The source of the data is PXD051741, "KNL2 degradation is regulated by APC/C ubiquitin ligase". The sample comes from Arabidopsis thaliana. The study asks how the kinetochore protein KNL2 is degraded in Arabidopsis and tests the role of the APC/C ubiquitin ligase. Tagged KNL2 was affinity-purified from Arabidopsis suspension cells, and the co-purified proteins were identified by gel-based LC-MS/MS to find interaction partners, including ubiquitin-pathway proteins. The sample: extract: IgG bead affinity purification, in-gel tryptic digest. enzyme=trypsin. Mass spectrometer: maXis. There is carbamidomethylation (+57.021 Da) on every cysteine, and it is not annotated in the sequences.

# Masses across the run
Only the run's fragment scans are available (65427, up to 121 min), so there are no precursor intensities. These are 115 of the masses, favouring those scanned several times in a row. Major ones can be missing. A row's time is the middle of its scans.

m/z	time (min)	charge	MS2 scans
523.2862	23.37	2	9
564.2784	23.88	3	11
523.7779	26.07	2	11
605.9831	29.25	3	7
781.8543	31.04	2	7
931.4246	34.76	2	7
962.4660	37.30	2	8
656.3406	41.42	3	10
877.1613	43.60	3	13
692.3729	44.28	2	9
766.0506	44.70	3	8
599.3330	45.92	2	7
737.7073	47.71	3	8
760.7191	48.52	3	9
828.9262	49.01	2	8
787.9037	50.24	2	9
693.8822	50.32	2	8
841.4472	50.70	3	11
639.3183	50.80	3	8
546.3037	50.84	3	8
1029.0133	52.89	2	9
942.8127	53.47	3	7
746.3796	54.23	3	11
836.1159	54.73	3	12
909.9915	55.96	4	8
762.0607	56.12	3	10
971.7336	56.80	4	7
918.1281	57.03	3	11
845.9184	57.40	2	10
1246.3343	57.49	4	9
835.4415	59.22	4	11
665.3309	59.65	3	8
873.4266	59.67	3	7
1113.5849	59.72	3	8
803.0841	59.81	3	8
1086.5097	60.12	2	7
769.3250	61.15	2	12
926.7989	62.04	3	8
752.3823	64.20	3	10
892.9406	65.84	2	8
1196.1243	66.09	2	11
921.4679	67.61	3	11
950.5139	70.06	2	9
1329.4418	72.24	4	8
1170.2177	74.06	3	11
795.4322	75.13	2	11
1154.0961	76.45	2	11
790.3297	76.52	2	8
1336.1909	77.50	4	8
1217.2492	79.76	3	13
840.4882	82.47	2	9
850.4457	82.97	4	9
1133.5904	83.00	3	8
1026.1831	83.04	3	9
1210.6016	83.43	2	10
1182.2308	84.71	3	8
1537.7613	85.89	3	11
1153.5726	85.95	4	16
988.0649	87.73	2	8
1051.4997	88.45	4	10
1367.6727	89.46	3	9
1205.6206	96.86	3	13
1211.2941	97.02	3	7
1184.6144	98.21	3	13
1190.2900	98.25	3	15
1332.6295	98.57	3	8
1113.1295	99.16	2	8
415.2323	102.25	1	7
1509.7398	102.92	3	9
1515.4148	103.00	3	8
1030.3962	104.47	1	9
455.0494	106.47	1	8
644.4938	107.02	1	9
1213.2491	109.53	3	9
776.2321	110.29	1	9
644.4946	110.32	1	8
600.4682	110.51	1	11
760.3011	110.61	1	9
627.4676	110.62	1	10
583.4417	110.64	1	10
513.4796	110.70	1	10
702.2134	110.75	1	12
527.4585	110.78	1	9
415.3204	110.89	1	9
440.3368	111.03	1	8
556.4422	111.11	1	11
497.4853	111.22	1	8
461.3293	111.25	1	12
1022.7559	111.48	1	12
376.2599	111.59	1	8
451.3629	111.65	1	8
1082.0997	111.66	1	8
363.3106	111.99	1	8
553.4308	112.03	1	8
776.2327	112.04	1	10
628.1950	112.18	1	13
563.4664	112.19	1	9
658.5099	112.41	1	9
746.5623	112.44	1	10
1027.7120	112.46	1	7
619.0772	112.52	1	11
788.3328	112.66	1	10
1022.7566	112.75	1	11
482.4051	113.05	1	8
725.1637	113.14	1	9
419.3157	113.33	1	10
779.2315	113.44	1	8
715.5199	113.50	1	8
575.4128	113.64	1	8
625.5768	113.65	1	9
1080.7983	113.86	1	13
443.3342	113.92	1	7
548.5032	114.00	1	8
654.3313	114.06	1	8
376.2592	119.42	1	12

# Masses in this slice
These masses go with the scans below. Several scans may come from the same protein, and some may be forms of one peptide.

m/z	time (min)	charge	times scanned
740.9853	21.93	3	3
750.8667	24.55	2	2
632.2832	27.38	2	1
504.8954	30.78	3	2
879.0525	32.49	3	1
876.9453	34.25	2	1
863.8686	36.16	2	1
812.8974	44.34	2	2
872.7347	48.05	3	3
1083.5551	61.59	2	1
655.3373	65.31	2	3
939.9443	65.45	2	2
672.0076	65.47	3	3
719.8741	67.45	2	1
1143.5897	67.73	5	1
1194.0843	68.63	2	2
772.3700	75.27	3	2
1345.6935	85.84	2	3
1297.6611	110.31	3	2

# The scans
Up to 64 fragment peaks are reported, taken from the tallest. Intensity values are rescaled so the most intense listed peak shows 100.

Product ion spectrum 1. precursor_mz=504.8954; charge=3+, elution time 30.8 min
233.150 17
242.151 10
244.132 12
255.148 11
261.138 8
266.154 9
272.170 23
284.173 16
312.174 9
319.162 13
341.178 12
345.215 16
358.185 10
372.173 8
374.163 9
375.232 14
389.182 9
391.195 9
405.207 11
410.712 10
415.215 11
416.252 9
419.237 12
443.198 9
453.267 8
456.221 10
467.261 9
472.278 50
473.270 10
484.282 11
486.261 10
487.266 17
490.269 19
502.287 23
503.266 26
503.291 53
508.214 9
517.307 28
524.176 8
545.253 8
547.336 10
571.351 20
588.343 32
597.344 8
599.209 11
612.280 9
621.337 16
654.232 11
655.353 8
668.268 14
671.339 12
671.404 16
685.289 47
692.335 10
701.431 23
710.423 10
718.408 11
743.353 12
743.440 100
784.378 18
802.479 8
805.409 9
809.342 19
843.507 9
What it could be:
#1 WDEAGGLVNDGDHK (60%)
Source protein: N6-adenosine-methyltransferase non-catalytic subunit MTB (MTB, Q94AI4), if the peptide is right
Marked peaks: y2+ = 284.173, y4+ = 456.221, y6-NH3+ = 668.268, y6+ = 685.289

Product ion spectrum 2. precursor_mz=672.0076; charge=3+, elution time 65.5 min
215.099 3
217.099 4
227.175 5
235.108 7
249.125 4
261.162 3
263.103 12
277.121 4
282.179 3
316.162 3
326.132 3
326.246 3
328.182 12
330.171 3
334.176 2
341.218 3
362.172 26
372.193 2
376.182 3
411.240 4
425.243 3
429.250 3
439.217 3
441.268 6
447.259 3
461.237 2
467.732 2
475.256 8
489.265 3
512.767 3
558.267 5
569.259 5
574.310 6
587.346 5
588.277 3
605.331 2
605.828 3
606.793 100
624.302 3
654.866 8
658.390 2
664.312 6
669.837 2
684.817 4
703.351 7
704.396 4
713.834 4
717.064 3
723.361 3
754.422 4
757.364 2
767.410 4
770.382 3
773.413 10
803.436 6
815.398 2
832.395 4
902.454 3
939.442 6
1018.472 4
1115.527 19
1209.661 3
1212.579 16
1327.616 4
What it could be:
#1 FDVILVDPPWEEYVHR (99%)
Source protein: N6-adenosine-methyltransferase non-catalytic subunit MTB (MTB, Q94AI4)
Marked peaks: IL internal = 227.175, a2+ = 235.108, b2+ = 263.103, VIL internal = 326.246, a3+ = 334.176, b3+ = 362.172, DVIL internal = 441.268, a4+ = 447.259, b4+ = 475.256, y8++ = 558.267, y4+ = 574.310, y9++ = 606.793, y10++ = 664.312, y5+ = 703.351, y11++ = 713.834, y12++ = 770.382, y6+ = 832.395, y7+ = 1018.472, y8+ = 1115.527, y9+ = 1212.579, y10+ = 1327.616

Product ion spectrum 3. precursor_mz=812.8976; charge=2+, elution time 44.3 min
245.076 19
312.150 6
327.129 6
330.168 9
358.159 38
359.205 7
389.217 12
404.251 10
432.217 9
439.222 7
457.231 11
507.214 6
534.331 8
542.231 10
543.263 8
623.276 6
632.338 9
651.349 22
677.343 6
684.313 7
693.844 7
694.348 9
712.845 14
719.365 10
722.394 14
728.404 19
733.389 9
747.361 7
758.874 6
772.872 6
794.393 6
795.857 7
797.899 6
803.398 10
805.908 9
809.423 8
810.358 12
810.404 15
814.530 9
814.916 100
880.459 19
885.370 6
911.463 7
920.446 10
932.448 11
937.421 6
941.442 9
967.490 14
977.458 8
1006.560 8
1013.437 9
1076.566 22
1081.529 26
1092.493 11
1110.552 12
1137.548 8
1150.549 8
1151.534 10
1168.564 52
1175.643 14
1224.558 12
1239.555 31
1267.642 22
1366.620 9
What it could be:
#1 DEIVSNSASAPMYLK (99%)
Source protein: N6-adenosine-methyltransferase non-catalytic subunit MTB (MTB, Q94AI4)
Marked peaks: b2+ = 245.076, a3+ = 330.168, b3+ = 358.159, y8-NH3++ = 432.217, b4-H2O+ = 439.222, b4+ = 457.231, y5+ = 651.349, y6+ = 722.394, y7+ = 809.423, y8+ = 880.459, y9+ = 967.490, y10+ = 1081.529, y11-H2O+ = 1150.549, y11-NH3+ = 1151.534, y11+ = 1168.564, y12+ = 1267.642

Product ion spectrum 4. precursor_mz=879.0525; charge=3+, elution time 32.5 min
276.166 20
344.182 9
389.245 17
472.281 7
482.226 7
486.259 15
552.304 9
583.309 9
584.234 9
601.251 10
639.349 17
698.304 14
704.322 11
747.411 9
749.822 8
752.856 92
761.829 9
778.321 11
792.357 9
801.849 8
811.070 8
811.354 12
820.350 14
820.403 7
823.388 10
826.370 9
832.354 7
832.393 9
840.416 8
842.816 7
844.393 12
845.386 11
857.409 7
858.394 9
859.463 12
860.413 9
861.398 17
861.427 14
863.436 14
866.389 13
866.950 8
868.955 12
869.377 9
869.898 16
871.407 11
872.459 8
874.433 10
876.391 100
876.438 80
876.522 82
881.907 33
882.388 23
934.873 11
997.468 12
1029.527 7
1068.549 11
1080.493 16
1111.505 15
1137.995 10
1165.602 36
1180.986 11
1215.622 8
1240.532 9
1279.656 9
What it could be:
#1 NETSLHEPTAGEEEDNDQSYITR (99%)
Source protein: Timeless family protein (ATIM, A0A1P8B9S9)
Marked peaks: y2+ = 276.166, y3+ = 389.245, y4+ = 552.304, y5+ = 639.349, b13++ = 698.304, y12++ = 749.822, y13++ = 778.321, b7+ = 811.354, b15++ = 820.350, b17++ = 934.873, b10+ = 1080.493, y9+ = 1111.505, y10+ = 1240.532

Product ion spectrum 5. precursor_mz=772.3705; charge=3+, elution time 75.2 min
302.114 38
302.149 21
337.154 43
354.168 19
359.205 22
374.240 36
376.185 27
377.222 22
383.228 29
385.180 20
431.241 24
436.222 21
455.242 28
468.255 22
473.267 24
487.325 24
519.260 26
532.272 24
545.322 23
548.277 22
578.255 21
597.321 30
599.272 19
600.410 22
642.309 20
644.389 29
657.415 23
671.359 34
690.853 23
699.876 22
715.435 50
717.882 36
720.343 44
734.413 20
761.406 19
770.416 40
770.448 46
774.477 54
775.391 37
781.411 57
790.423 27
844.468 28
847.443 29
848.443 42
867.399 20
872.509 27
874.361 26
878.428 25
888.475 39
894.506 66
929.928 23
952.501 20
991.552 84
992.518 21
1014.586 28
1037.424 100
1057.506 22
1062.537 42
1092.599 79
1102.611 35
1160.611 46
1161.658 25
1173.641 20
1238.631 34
What it could be:
#1 APGVSDSMEYWTFEDIINLK (90%)
Source protein: N6-adenosine-methyltransferase non-catalytic subunit MTB (MTB, Q94AI4)
Marked peaks: y3+ = 374.240, y4+ = 487.325, y5+ = 600.410, y6+ = 715.435, b9+ = 874.361, y8+ = 991.552, b10+ = 1037.424, y9+ = 1092.599

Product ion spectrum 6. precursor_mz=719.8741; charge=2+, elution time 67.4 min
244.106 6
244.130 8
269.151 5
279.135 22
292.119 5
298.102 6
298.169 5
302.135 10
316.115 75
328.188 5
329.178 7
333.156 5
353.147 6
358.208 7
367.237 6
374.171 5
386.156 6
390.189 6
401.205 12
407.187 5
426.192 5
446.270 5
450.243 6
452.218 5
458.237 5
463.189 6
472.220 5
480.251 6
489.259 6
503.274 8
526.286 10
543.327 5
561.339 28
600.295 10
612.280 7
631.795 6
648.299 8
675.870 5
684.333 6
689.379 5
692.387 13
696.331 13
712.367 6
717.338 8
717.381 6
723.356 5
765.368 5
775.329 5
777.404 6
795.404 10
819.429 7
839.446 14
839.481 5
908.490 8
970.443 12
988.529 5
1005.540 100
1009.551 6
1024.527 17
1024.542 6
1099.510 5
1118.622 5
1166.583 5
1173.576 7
What it could be:
#1 SDVLGQFMPFIGK (90%)
Source protein: Phosphatidate phosphatase PAH1 (PAH1, Q9SF47)
Marked peaks: b3+ = 302.135, y5+ = 561.339, b6+ = 600.295, y6+ = 692.387, y7+ = 839.446, y9+ = 1024.527

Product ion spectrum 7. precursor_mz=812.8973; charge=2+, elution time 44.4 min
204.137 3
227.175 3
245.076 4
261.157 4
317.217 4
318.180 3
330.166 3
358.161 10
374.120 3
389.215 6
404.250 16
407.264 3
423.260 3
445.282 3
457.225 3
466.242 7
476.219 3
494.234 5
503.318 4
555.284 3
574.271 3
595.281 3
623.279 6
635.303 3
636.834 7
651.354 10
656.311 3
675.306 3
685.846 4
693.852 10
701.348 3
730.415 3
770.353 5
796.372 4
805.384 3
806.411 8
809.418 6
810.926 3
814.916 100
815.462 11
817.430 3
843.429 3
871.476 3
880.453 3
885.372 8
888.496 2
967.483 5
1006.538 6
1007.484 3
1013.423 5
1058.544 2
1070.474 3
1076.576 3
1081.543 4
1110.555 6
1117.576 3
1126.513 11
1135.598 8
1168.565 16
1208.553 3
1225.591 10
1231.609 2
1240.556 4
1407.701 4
Same precursor as scan 3 and at about the same time. The peaks in common include scan 3's b3+, b4+, y5+, y7+, y8+, y9+, y10+ and y11+.
What it could be:
#1 DEIVSNSASAPMYLK (99%)
Source protein: N6-adenosine-methyltransferase non-catalytic subunit MTB (MTB, Q94AI4)
Marked peaks: b2+ = 245.076, a3+ = 330.166, b3+ = 358.161, y3+ = 423.260, b4+ = 457.225, y5+ = 651.354, y7+ = 809.418, y8+ = 880.453, y9+ = 967.483, y10+ = 1081.543, y11+ = 1168.565

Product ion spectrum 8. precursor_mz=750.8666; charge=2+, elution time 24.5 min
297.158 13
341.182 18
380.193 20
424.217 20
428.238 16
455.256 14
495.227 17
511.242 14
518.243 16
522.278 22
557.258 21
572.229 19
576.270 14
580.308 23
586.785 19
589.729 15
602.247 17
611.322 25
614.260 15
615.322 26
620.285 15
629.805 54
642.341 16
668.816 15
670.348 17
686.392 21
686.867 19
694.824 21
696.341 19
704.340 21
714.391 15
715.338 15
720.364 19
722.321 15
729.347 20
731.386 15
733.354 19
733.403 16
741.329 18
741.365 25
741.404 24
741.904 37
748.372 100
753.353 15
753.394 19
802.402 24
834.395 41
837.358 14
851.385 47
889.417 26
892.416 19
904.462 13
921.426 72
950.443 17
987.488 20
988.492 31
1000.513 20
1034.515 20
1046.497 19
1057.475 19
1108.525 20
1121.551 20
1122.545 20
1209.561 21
What it could be:
#1 LEHSLSDSGTGELR (90%)
Source protein: Phosphatidate phosphatase PAH1 (PAH1, Q9SF47)
Marked peaks: b3+ = 380.193, b5+ = 580.308, y12++ = 629.805, y8+ = 834.395, b8-H2O+ = 851.385, y9+ = 921.426, y10+ = 1034.515, y11+ = 1121.551, y11+ isotope = 1122.545

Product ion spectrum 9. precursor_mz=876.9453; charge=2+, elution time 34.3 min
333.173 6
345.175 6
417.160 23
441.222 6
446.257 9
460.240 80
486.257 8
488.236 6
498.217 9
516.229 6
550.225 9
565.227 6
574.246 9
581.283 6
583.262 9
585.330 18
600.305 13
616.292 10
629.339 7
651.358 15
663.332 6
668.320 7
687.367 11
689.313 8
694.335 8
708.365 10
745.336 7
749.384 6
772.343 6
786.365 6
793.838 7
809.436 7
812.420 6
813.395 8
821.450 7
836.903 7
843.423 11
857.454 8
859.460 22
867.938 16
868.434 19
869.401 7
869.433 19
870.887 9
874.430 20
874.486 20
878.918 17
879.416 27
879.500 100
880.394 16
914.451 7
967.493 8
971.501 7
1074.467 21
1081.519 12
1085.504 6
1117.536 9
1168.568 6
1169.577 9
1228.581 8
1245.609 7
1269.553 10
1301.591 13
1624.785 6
Compared with scan 3, this peptide measures about 128.10 Da heavier. Shared peaks include that scan's y5+, y7+, y9+, y10+ and y11+. Shifted by that mass: that scan's b3+ to 486.257 (b4+ here), b4+ to 585.330 (b5+ here).
What it could be:
#1 KDEIVSNSASAPMYLK (99%)
Source protein: N6-adenosine-methyltransferase non-catalytic subunit MTB (MTB, Q94AI4)
Marked peaks: a3+ = 345.175, b4+ = 486.257, b5+ = 585.330, b12++ = 600.305, y5+ = 651.358, y7+ = 809.436, p-H2O++ = 867.938, p-NH3++ = 868.434, y9+ = 967.493, y10+ = 1081.519, b11-NH3+ = 1085.504, y11+ = 1168.568, y15+ = 1624.785

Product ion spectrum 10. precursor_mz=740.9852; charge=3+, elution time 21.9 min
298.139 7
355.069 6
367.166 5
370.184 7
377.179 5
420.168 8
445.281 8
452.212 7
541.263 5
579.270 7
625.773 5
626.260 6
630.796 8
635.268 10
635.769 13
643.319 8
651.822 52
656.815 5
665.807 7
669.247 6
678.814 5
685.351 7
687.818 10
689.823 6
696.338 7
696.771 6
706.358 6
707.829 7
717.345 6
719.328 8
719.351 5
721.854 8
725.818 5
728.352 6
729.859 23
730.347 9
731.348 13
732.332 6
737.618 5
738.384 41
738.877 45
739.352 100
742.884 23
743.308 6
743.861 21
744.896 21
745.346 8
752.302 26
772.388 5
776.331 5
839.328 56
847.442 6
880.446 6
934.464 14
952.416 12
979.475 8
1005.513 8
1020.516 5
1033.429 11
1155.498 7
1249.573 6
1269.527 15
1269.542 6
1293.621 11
What it could be:
#1 ASSGIEAHSDEANISNNM(+15.99)SDR (90%)
Source protein: Translocase of chloroplast 159, chloroplastic (TOC159, O81283)
Marked peaks: y3+ = 377.179, y7++ = 420.168, b13-H2O++ = 626.260, b13++ = 635.268, b13++ isotope = 635.769, y6+ = 752.302, y7+ = 839.328, y8+ = 952.416, b12+ = 1155.498, b13+ = 1269.527

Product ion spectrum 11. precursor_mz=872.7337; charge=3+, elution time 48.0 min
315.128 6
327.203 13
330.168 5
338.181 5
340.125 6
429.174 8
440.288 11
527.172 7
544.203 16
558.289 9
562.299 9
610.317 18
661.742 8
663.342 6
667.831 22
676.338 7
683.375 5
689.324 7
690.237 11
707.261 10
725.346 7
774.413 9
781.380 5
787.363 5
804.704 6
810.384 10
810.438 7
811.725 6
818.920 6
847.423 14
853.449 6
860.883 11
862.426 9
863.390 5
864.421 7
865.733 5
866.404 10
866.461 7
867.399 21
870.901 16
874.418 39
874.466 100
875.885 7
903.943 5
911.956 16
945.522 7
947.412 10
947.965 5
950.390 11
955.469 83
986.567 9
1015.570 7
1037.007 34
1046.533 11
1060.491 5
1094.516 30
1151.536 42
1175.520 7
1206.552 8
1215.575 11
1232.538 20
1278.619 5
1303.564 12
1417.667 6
What it could be:
#1 GEQNDYSQNFVDTGMRPQNFIR (90%)
Source protein: N6-adenosine-methyltransferase non-catalytic subunit MTB (MTB, Q94AI4)
Marked peaks: b3+ = 315.128, b4+ = 429.174, b5-NH3+ = 527.172, b5+ = 544.203, y10++ = 610.317, y11++ = 667.831, b6-NH3+ = 690.237, b6+ = 707.261, y6+ = 774.413, y15++ = 911.956, y16++ = 955.469, y17++ = 1037.007, y18++ = 1094.516, y19++ = 1151.536, y20-H2O++ = 1206.552, y20++ = 1215.575

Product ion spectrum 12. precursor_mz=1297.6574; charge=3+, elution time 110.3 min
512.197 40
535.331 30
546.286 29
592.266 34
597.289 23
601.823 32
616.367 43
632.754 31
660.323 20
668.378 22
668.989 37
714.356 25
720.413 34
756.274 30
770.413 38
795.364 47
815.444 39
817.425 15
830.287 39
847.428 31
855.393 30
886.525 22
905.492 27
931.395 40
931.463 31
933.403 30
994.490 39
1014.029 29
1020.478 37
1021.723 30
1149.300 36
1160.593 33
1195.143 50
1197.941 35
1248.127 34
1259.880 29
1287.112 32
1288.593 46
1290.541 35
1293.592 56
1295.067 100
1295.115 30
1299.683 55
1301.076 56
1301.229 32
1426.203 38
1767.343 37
What it could be: unassigned

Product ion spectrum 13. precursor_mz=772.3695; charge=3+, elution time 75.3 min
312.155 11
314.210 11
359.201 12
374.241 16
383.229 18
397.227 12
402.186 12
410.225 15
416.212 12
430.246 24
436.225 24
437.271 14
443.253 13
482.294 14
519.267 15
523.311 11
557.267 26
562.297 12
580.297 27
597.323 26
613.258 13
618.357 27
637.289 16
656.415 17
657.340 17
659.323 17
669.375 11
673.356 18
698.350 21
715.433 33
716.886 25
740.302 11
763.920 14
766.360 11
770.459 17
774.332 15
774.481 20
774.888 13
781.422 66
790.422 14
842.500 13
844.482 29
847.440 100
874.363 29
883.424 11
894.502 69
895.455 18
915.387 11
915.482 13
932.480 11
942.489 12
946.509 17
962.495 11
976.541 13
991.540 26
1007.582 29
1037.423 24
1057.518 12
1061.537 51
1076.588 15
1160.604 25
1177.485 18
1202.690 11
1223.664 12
Same precursor as scan 5 and at about the same time. The peaks in common include that scan's b9+, b10+, y3+, y6+ and y8+.
What it could be:
#1 APGVSDSMEYWTFEDIINLK (90%)
Source protein: N6-adenosine-methyltransferase non-catalytic subunit MTB (MTB, Q94AI4)
Marked peaks: y3+ = 374.241, y6+ = 715.433, p-H2O+++ = 766.360, y7+ = 844.482, b9+ = 874.363, y8+ = 991.540, b10+ = 1037.423

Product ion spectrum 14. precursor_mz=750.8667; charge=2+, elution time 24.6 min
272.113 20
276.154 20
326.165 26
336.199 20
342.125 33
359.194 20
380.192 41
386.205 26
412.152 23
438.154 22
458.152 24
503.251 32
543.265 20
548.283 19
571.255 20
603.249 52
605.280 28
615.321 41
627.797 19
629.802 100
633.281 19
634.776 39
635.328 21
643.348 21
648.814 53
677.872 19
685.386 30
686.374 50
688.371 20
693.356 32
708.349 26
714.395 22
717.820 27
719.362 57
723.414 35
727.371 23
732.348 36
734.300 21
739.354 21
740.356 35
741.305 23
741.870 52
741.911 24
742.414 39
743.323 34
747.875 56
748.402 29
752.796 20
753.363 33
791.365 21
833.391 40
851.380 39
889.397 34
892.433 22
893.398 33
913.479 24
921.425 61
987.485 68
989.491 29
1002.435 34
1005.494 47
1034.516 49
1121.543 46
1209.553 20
Same precursor as scan 8 and at about the same time. The peaks in common include scan 8's b3+, y9+, y10+, y11+ and y12++.
What it could be:
#1 LEHSLSDSGTGELR (90%)
Source protein: Phosphatidate phosphatase PAH1 (PAH1, Q9SF47)
Marked peaks: b3+ = 380.192, y12++ = 629.802, y7+ = 719.362, p-H2O++ = 741.870, b8-H2O+ = 851.380, y9+ = 921.425, y10+ = 1034.516, y11+ = 1121.543

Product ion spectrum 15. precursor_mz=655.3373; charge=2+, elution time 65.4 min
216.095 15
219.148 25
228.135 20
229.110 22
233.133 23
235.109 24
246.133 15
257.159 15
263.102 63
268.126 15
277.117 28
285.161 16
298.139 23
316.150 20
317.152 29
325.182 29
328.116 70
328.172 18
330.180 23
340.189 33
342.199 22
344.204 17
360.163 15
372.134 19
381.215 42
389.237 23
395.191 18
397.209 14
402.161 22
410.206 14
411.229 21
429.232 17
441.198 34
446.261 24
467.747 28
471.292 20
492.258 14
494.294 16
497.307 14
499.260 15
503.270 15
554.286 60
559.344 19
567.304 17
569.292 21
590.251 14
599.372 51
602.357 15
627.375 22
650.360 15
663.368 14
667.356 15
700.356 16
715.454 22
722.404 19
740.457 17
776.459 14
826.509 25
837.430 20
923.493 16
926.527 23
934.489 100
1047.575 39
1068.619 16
What it could be:
#1 FDLPDDLIFSK (99%)
Source protein: GYF domain-containing protein (At1g27430, F4HSW8)
Marked peaks: a2+ = 235.109, b2+ = 263.102, PDD internal = 328.116, DLI internal = 342.199, y3+ = 381.215, DLPD internal = 441.198, y8++ = 467.747, y4+ = 494.294, PDDLI internal = 554.286, y6+ = 722.404, y7+ = 837.430, y8+ = 934.489, y9+ = 1047.575

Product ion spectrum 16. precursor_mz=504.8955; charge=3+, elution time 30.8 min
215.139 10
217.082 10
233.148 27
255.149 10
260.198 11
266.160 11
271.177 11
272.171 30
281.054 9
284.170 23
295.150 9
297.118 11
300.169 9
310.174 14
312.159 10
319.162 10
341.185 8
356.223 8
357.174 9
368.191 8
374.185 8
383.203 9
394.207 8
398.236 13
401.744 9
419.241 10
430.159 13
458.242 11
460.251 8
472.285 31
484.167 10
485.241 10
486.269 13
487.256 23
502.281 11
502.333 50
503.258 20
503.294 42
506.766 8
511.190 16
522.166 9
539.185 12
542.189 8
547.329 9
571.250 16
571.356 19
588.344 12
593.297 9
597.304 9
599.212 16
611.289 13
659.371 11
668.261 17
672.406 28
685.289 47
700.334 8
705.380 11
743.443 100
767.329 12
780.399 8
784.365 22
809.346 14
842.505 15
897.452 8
What it could be:
#1 WDEAGGLVNDGDHK (90%)
Source protein: N6-adenosine-methyltransferase non-catalytic subunit MTB (MTB, Q94AI4)
Marked peaks: y2-H2O+ = 266.160, y2+ = 284.170, y5+ = 571.250, y6-NH3+ = 668.261, y6+ = 685.289, y7-NH3+ = 767.329, y7+ = 784.365, y8+ = 897.452

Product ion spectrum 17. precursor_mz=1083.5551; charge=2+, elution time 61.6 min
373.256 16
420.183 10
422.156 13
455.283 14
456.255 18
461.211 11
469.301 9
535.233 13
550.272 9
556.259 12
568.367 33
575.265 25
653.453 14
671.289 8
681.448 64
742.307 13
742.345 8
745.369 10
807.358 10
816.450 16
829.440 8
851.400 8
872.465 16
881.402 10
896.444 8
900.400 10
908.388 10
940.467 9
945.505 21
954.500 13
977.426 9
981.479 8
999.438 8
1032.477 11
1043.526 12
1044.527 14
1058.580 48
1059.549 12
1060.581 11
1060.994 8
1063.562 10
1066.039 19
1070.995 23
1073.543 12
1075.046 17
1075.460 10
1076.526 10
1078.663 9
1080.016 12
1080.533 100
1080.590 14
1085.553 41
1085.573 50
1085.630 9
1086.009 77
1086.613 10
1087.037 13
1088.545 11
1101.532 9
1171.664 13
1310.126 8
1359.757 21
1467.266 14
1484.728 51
What it could be:
#1 EEYINSATSILESENLVVR (99%)
Source protein: Phosphatidate phosphatase PAH1 (PAH1, Q9SF47)
Marked peaks: y3+ = 373.256, b3+ = 422.156, b4+ = 535.233, b7+ = 807.358, y7+ = 816.450, b8+ = 908.388, y8+ = 945.505, y17++ = 954.500, b9-H2O+ = 977.426, y9+ = 1058.580, p-NH3++ = 1075.046, y10+ = 1171.664, y12+ = 1359.757

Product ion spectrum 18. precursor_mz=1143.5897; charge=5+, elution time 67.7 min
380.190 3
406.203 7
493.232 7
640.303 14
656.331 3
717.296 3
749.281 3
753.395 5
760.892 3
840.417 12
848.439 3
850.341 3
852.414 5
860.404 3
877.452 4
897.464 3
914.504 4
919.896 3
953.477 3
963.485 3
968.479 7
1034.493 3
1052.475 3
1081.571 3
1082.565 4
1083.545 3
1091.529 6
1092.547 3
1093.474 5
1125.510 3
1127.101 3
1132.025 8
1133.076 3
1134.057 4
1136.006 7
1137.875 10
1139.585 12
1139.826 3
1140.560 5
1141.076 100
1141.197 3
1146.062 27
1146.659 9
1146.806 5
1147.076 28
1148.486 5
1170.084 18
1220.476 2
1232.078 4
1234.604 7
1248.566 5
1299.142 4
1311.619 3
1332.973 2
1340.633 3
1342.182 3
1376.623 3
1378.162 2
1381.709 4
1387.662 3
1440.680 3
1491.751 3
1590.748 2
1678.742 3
What it could be: no reliable match
Part of the spectrum fits: TEDSGTSATLEGVQQSSGTSGQQLLQSLFSGSSR (3+, m/z 1144.21): y4+ = 406.203, y6+ = 640.303, y8+ = 840.417, b9+ = 850.341, y9+ = 968.479, y10+ = 1081.571, b13+ = 1248.566, b14+ = 1376.623, b17+ = 1678.742

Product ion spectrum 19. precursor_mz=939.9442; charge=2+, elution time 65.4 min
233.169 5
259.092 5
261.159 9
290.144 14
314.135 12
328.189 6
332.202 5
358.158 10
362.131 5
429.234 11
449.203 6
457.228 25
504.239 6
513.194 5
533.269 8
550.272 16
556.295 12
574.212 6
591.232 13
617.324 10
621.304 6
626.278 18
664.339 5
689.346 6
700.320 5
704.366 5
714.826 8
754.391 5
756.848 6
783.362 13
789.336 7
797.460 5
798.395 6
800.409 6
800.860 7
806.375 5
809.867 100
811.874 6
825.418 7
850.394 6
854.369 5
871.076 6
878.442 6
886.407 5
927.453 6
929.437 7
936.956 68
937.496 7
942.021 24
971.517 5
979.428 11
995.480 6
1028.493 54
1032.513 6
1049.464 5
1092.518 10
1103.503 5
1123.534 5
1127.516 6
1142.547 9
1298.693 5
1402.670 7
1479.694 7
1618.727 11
What it could be:
#1 LFPTDYNPFYAGFGNR (90%)
Source protein: Phosphatidate phosphatase PAH1 (PAH1, Q9SF47)
Marked peaks: b2+ = 261.159, PTD internal = 314.135, y5+ = 550.272, y6+ = 621.304, y14-H2O++ = 800.860, y14++ = 809.867, y9+ = 1028.493, y14+ = 1618.727

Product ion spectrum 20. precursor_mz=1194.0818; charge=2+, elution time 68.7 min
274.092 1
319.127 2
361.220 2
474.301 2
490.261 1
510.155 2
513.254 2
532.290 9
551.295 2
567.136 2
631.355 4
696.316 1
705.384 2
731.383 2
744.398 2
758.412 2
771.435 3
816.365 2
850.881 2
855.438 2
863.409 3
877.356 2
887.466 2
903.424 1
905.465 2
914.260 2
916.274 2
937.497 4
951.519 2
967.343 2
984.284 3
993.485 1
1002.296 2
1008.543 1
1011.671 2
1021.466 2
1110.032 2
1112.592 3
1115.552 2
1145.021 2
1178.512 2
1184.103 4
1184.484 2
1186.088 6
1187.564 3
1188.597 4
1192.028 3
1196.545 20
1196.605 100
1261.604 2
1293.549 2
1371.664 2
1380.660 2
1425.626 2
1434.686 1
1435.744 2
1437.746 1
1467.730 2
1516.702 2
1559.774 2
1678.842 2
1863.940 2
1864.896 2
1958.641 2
What it could be: no peptide assigned

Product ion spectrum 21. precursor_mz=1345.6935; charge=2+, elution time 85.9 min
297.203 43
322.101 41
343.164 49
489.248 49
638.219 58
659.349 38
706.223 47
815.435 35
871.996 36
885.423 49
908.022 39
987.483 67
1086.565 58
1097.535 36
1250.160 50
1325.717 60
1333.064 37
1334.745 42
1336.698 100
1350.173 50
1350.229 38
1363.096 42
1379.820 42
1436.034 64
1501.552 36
What it could be:
#1 IEAIADTPSFLFLWVGDGVGLEQGR (60%)
Source protein: N6-adenosine-methyltransferase non-catalytic subunit MTB (MTB, Q94AI4), if the peptide is right
Marked peaks: y4+ = 489.248, y6+ = 659.349, y8+ = 815.435, y10+ = 987.483, y11+ = 1086.565, p-H2O++ = 1336.698

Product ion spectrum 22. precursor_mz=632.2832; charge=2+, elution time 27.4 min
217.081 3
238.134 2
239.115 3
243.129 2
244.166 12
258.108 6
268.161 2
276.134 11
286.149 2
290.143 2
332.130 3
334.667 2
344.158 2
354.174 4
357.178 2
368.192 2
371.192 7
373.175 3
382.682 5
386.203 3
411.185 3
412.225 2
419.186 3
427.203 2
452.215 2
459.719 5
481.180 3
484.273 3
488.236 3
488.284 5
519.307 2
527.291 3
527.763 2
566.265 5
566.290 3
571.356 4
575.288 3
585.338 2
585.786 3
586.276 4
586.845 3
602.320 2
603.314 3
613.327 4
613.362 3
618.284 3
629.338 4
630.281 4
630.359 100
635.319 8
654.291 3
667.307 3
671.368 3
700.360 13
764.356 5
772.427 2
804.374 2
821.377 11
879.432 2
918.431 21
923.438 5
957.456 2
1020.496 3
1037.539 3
What it could be:
#1 SEEPGPTFEDR (90%)
Source protein: Phosphatidate phosphatase PAH1 (PAH1, Q9SF47)
Marked peaks: b2+ = 217.081, y2+ = 290.143, y6++ = 382.682, y7++ = 411.185, y3+ = 419.186, y8++ = 459.719, y4+ = 566.265, y5+ = 667.307, y6+ = 764.356, y7+ = 821.377, y8+ = 918.431

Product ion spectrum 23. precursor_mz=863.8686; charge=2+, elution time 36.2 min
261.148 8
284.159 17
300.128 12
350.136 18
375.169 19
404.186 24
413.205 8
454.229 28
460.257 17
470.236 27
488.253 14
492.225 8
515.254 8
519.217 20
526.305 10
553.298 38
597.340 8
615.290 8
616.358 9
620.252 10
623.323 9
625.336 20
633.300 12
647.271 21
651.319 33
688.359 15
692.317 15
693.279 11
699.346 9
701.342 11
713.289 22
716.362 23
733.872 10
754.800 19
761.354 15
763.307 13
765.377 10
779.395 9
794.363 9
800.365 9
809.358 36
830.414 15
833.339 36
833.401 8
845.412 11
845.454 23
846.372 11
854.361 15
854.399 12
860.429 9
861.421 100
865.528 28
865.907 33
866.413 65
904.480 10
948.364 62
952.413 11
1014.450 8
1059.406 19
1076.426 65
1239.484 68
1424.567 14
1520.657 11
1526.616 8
What it could be:
#1 LSTWYQDGEQDGGDR (99%)
Source protein: N6-adenosine-methyltransferase non-catalytic subunit MTB (MTB, Q94AI4)
Marked peaks: b3-H2O+ = 284.159, STW internal = 375.169, y4+ = 404.186, a4+ = 460.257, b4-H2O+ = 470.236, b4+ = 488.253, y5+ = 519.217, y11++ = 620.252, a5+ = 623.323, b5-H2O+ = 633.300, y6+ = 647.271, b5+ = 651.319, y12++ = 713.289, y13-H2O++ = 754.800, b6-H2O+ = 761.354, y8+ = 833.339, y9+ = 948.364, y10-NH3+ = 1059.406, y10+ = 1076.426, y11+ = 1239.484, y13+ = 1526.616

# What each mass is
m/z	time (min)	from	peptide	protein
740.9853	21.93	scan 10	ASSGIEAHSDEANISNNM(+15.99)SDR	TOC159
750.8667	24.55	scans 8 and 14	LEHSLSDSGTGELR	PAH1
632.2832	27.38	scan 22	SEEPGPTFEDR	PAH1
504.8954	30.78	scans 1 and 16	WDEAGGLVNDGDHK	MTB
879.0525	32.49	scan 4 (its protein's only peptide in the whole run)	NETSLHEPTAGEEEDNDQSYITR	ATIM (rests on one peptide)
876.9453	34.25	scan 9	KDEIVSNSASAPMYLK	MTB
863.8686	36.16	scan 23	LSTWYQDGEQDGGDR	MTB
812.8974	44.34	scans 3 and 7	DEIVSNSASAPMYLK	MTB
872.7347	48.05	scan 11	GEQNDYSQNFVDTGMRPQNFIR	MTB
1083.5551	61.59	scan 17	EEYINSATSILESENLVVR	PAH1
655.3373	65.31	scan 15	FDLPDDLIFSK	GYF domain-containing protein (F4HSW8)
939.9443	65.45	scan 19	LFPTDYNPFYAGFGNR	PAH1
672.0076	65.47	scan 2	FDVILVDPPWEEYVHR	MTB
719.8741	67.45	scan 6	SDVLGQFMPFIGK	PAH1
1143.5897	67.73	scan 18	unknown	-
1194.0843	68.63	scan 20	unknown	-
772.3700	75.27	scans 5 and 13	APGVSDSMEYWTFEDIINLK	MTB
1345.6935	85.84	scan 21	IEAIADTPSFLFLWVGDGVGLEQGR (uncertain)	MTB, if the peptide is right
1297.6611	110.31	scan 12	unknown	-

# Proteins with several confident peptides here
- Scans 2, 3, 5, 7, 9, 11, 13, 16 and 23: 7 peptides of N6-adenosine-methyltransferase non-catalytic subunit MTB (MTB, Q94AI4). These scans cover residues 13-27, 91-104, 565-586, 606-621 and 638-673 of its 775 residues. Scans 1 and 21 may belong here too.
- Scans 6, 8, 14, 17, 19 and 22: 5 peptides of Phosphatidate phosphatase PAH1 (PAH1, Q9SF47). These scans cover residues 120-133, 315-325, 521-539, 715-727 and 815-830 of its 904 residues.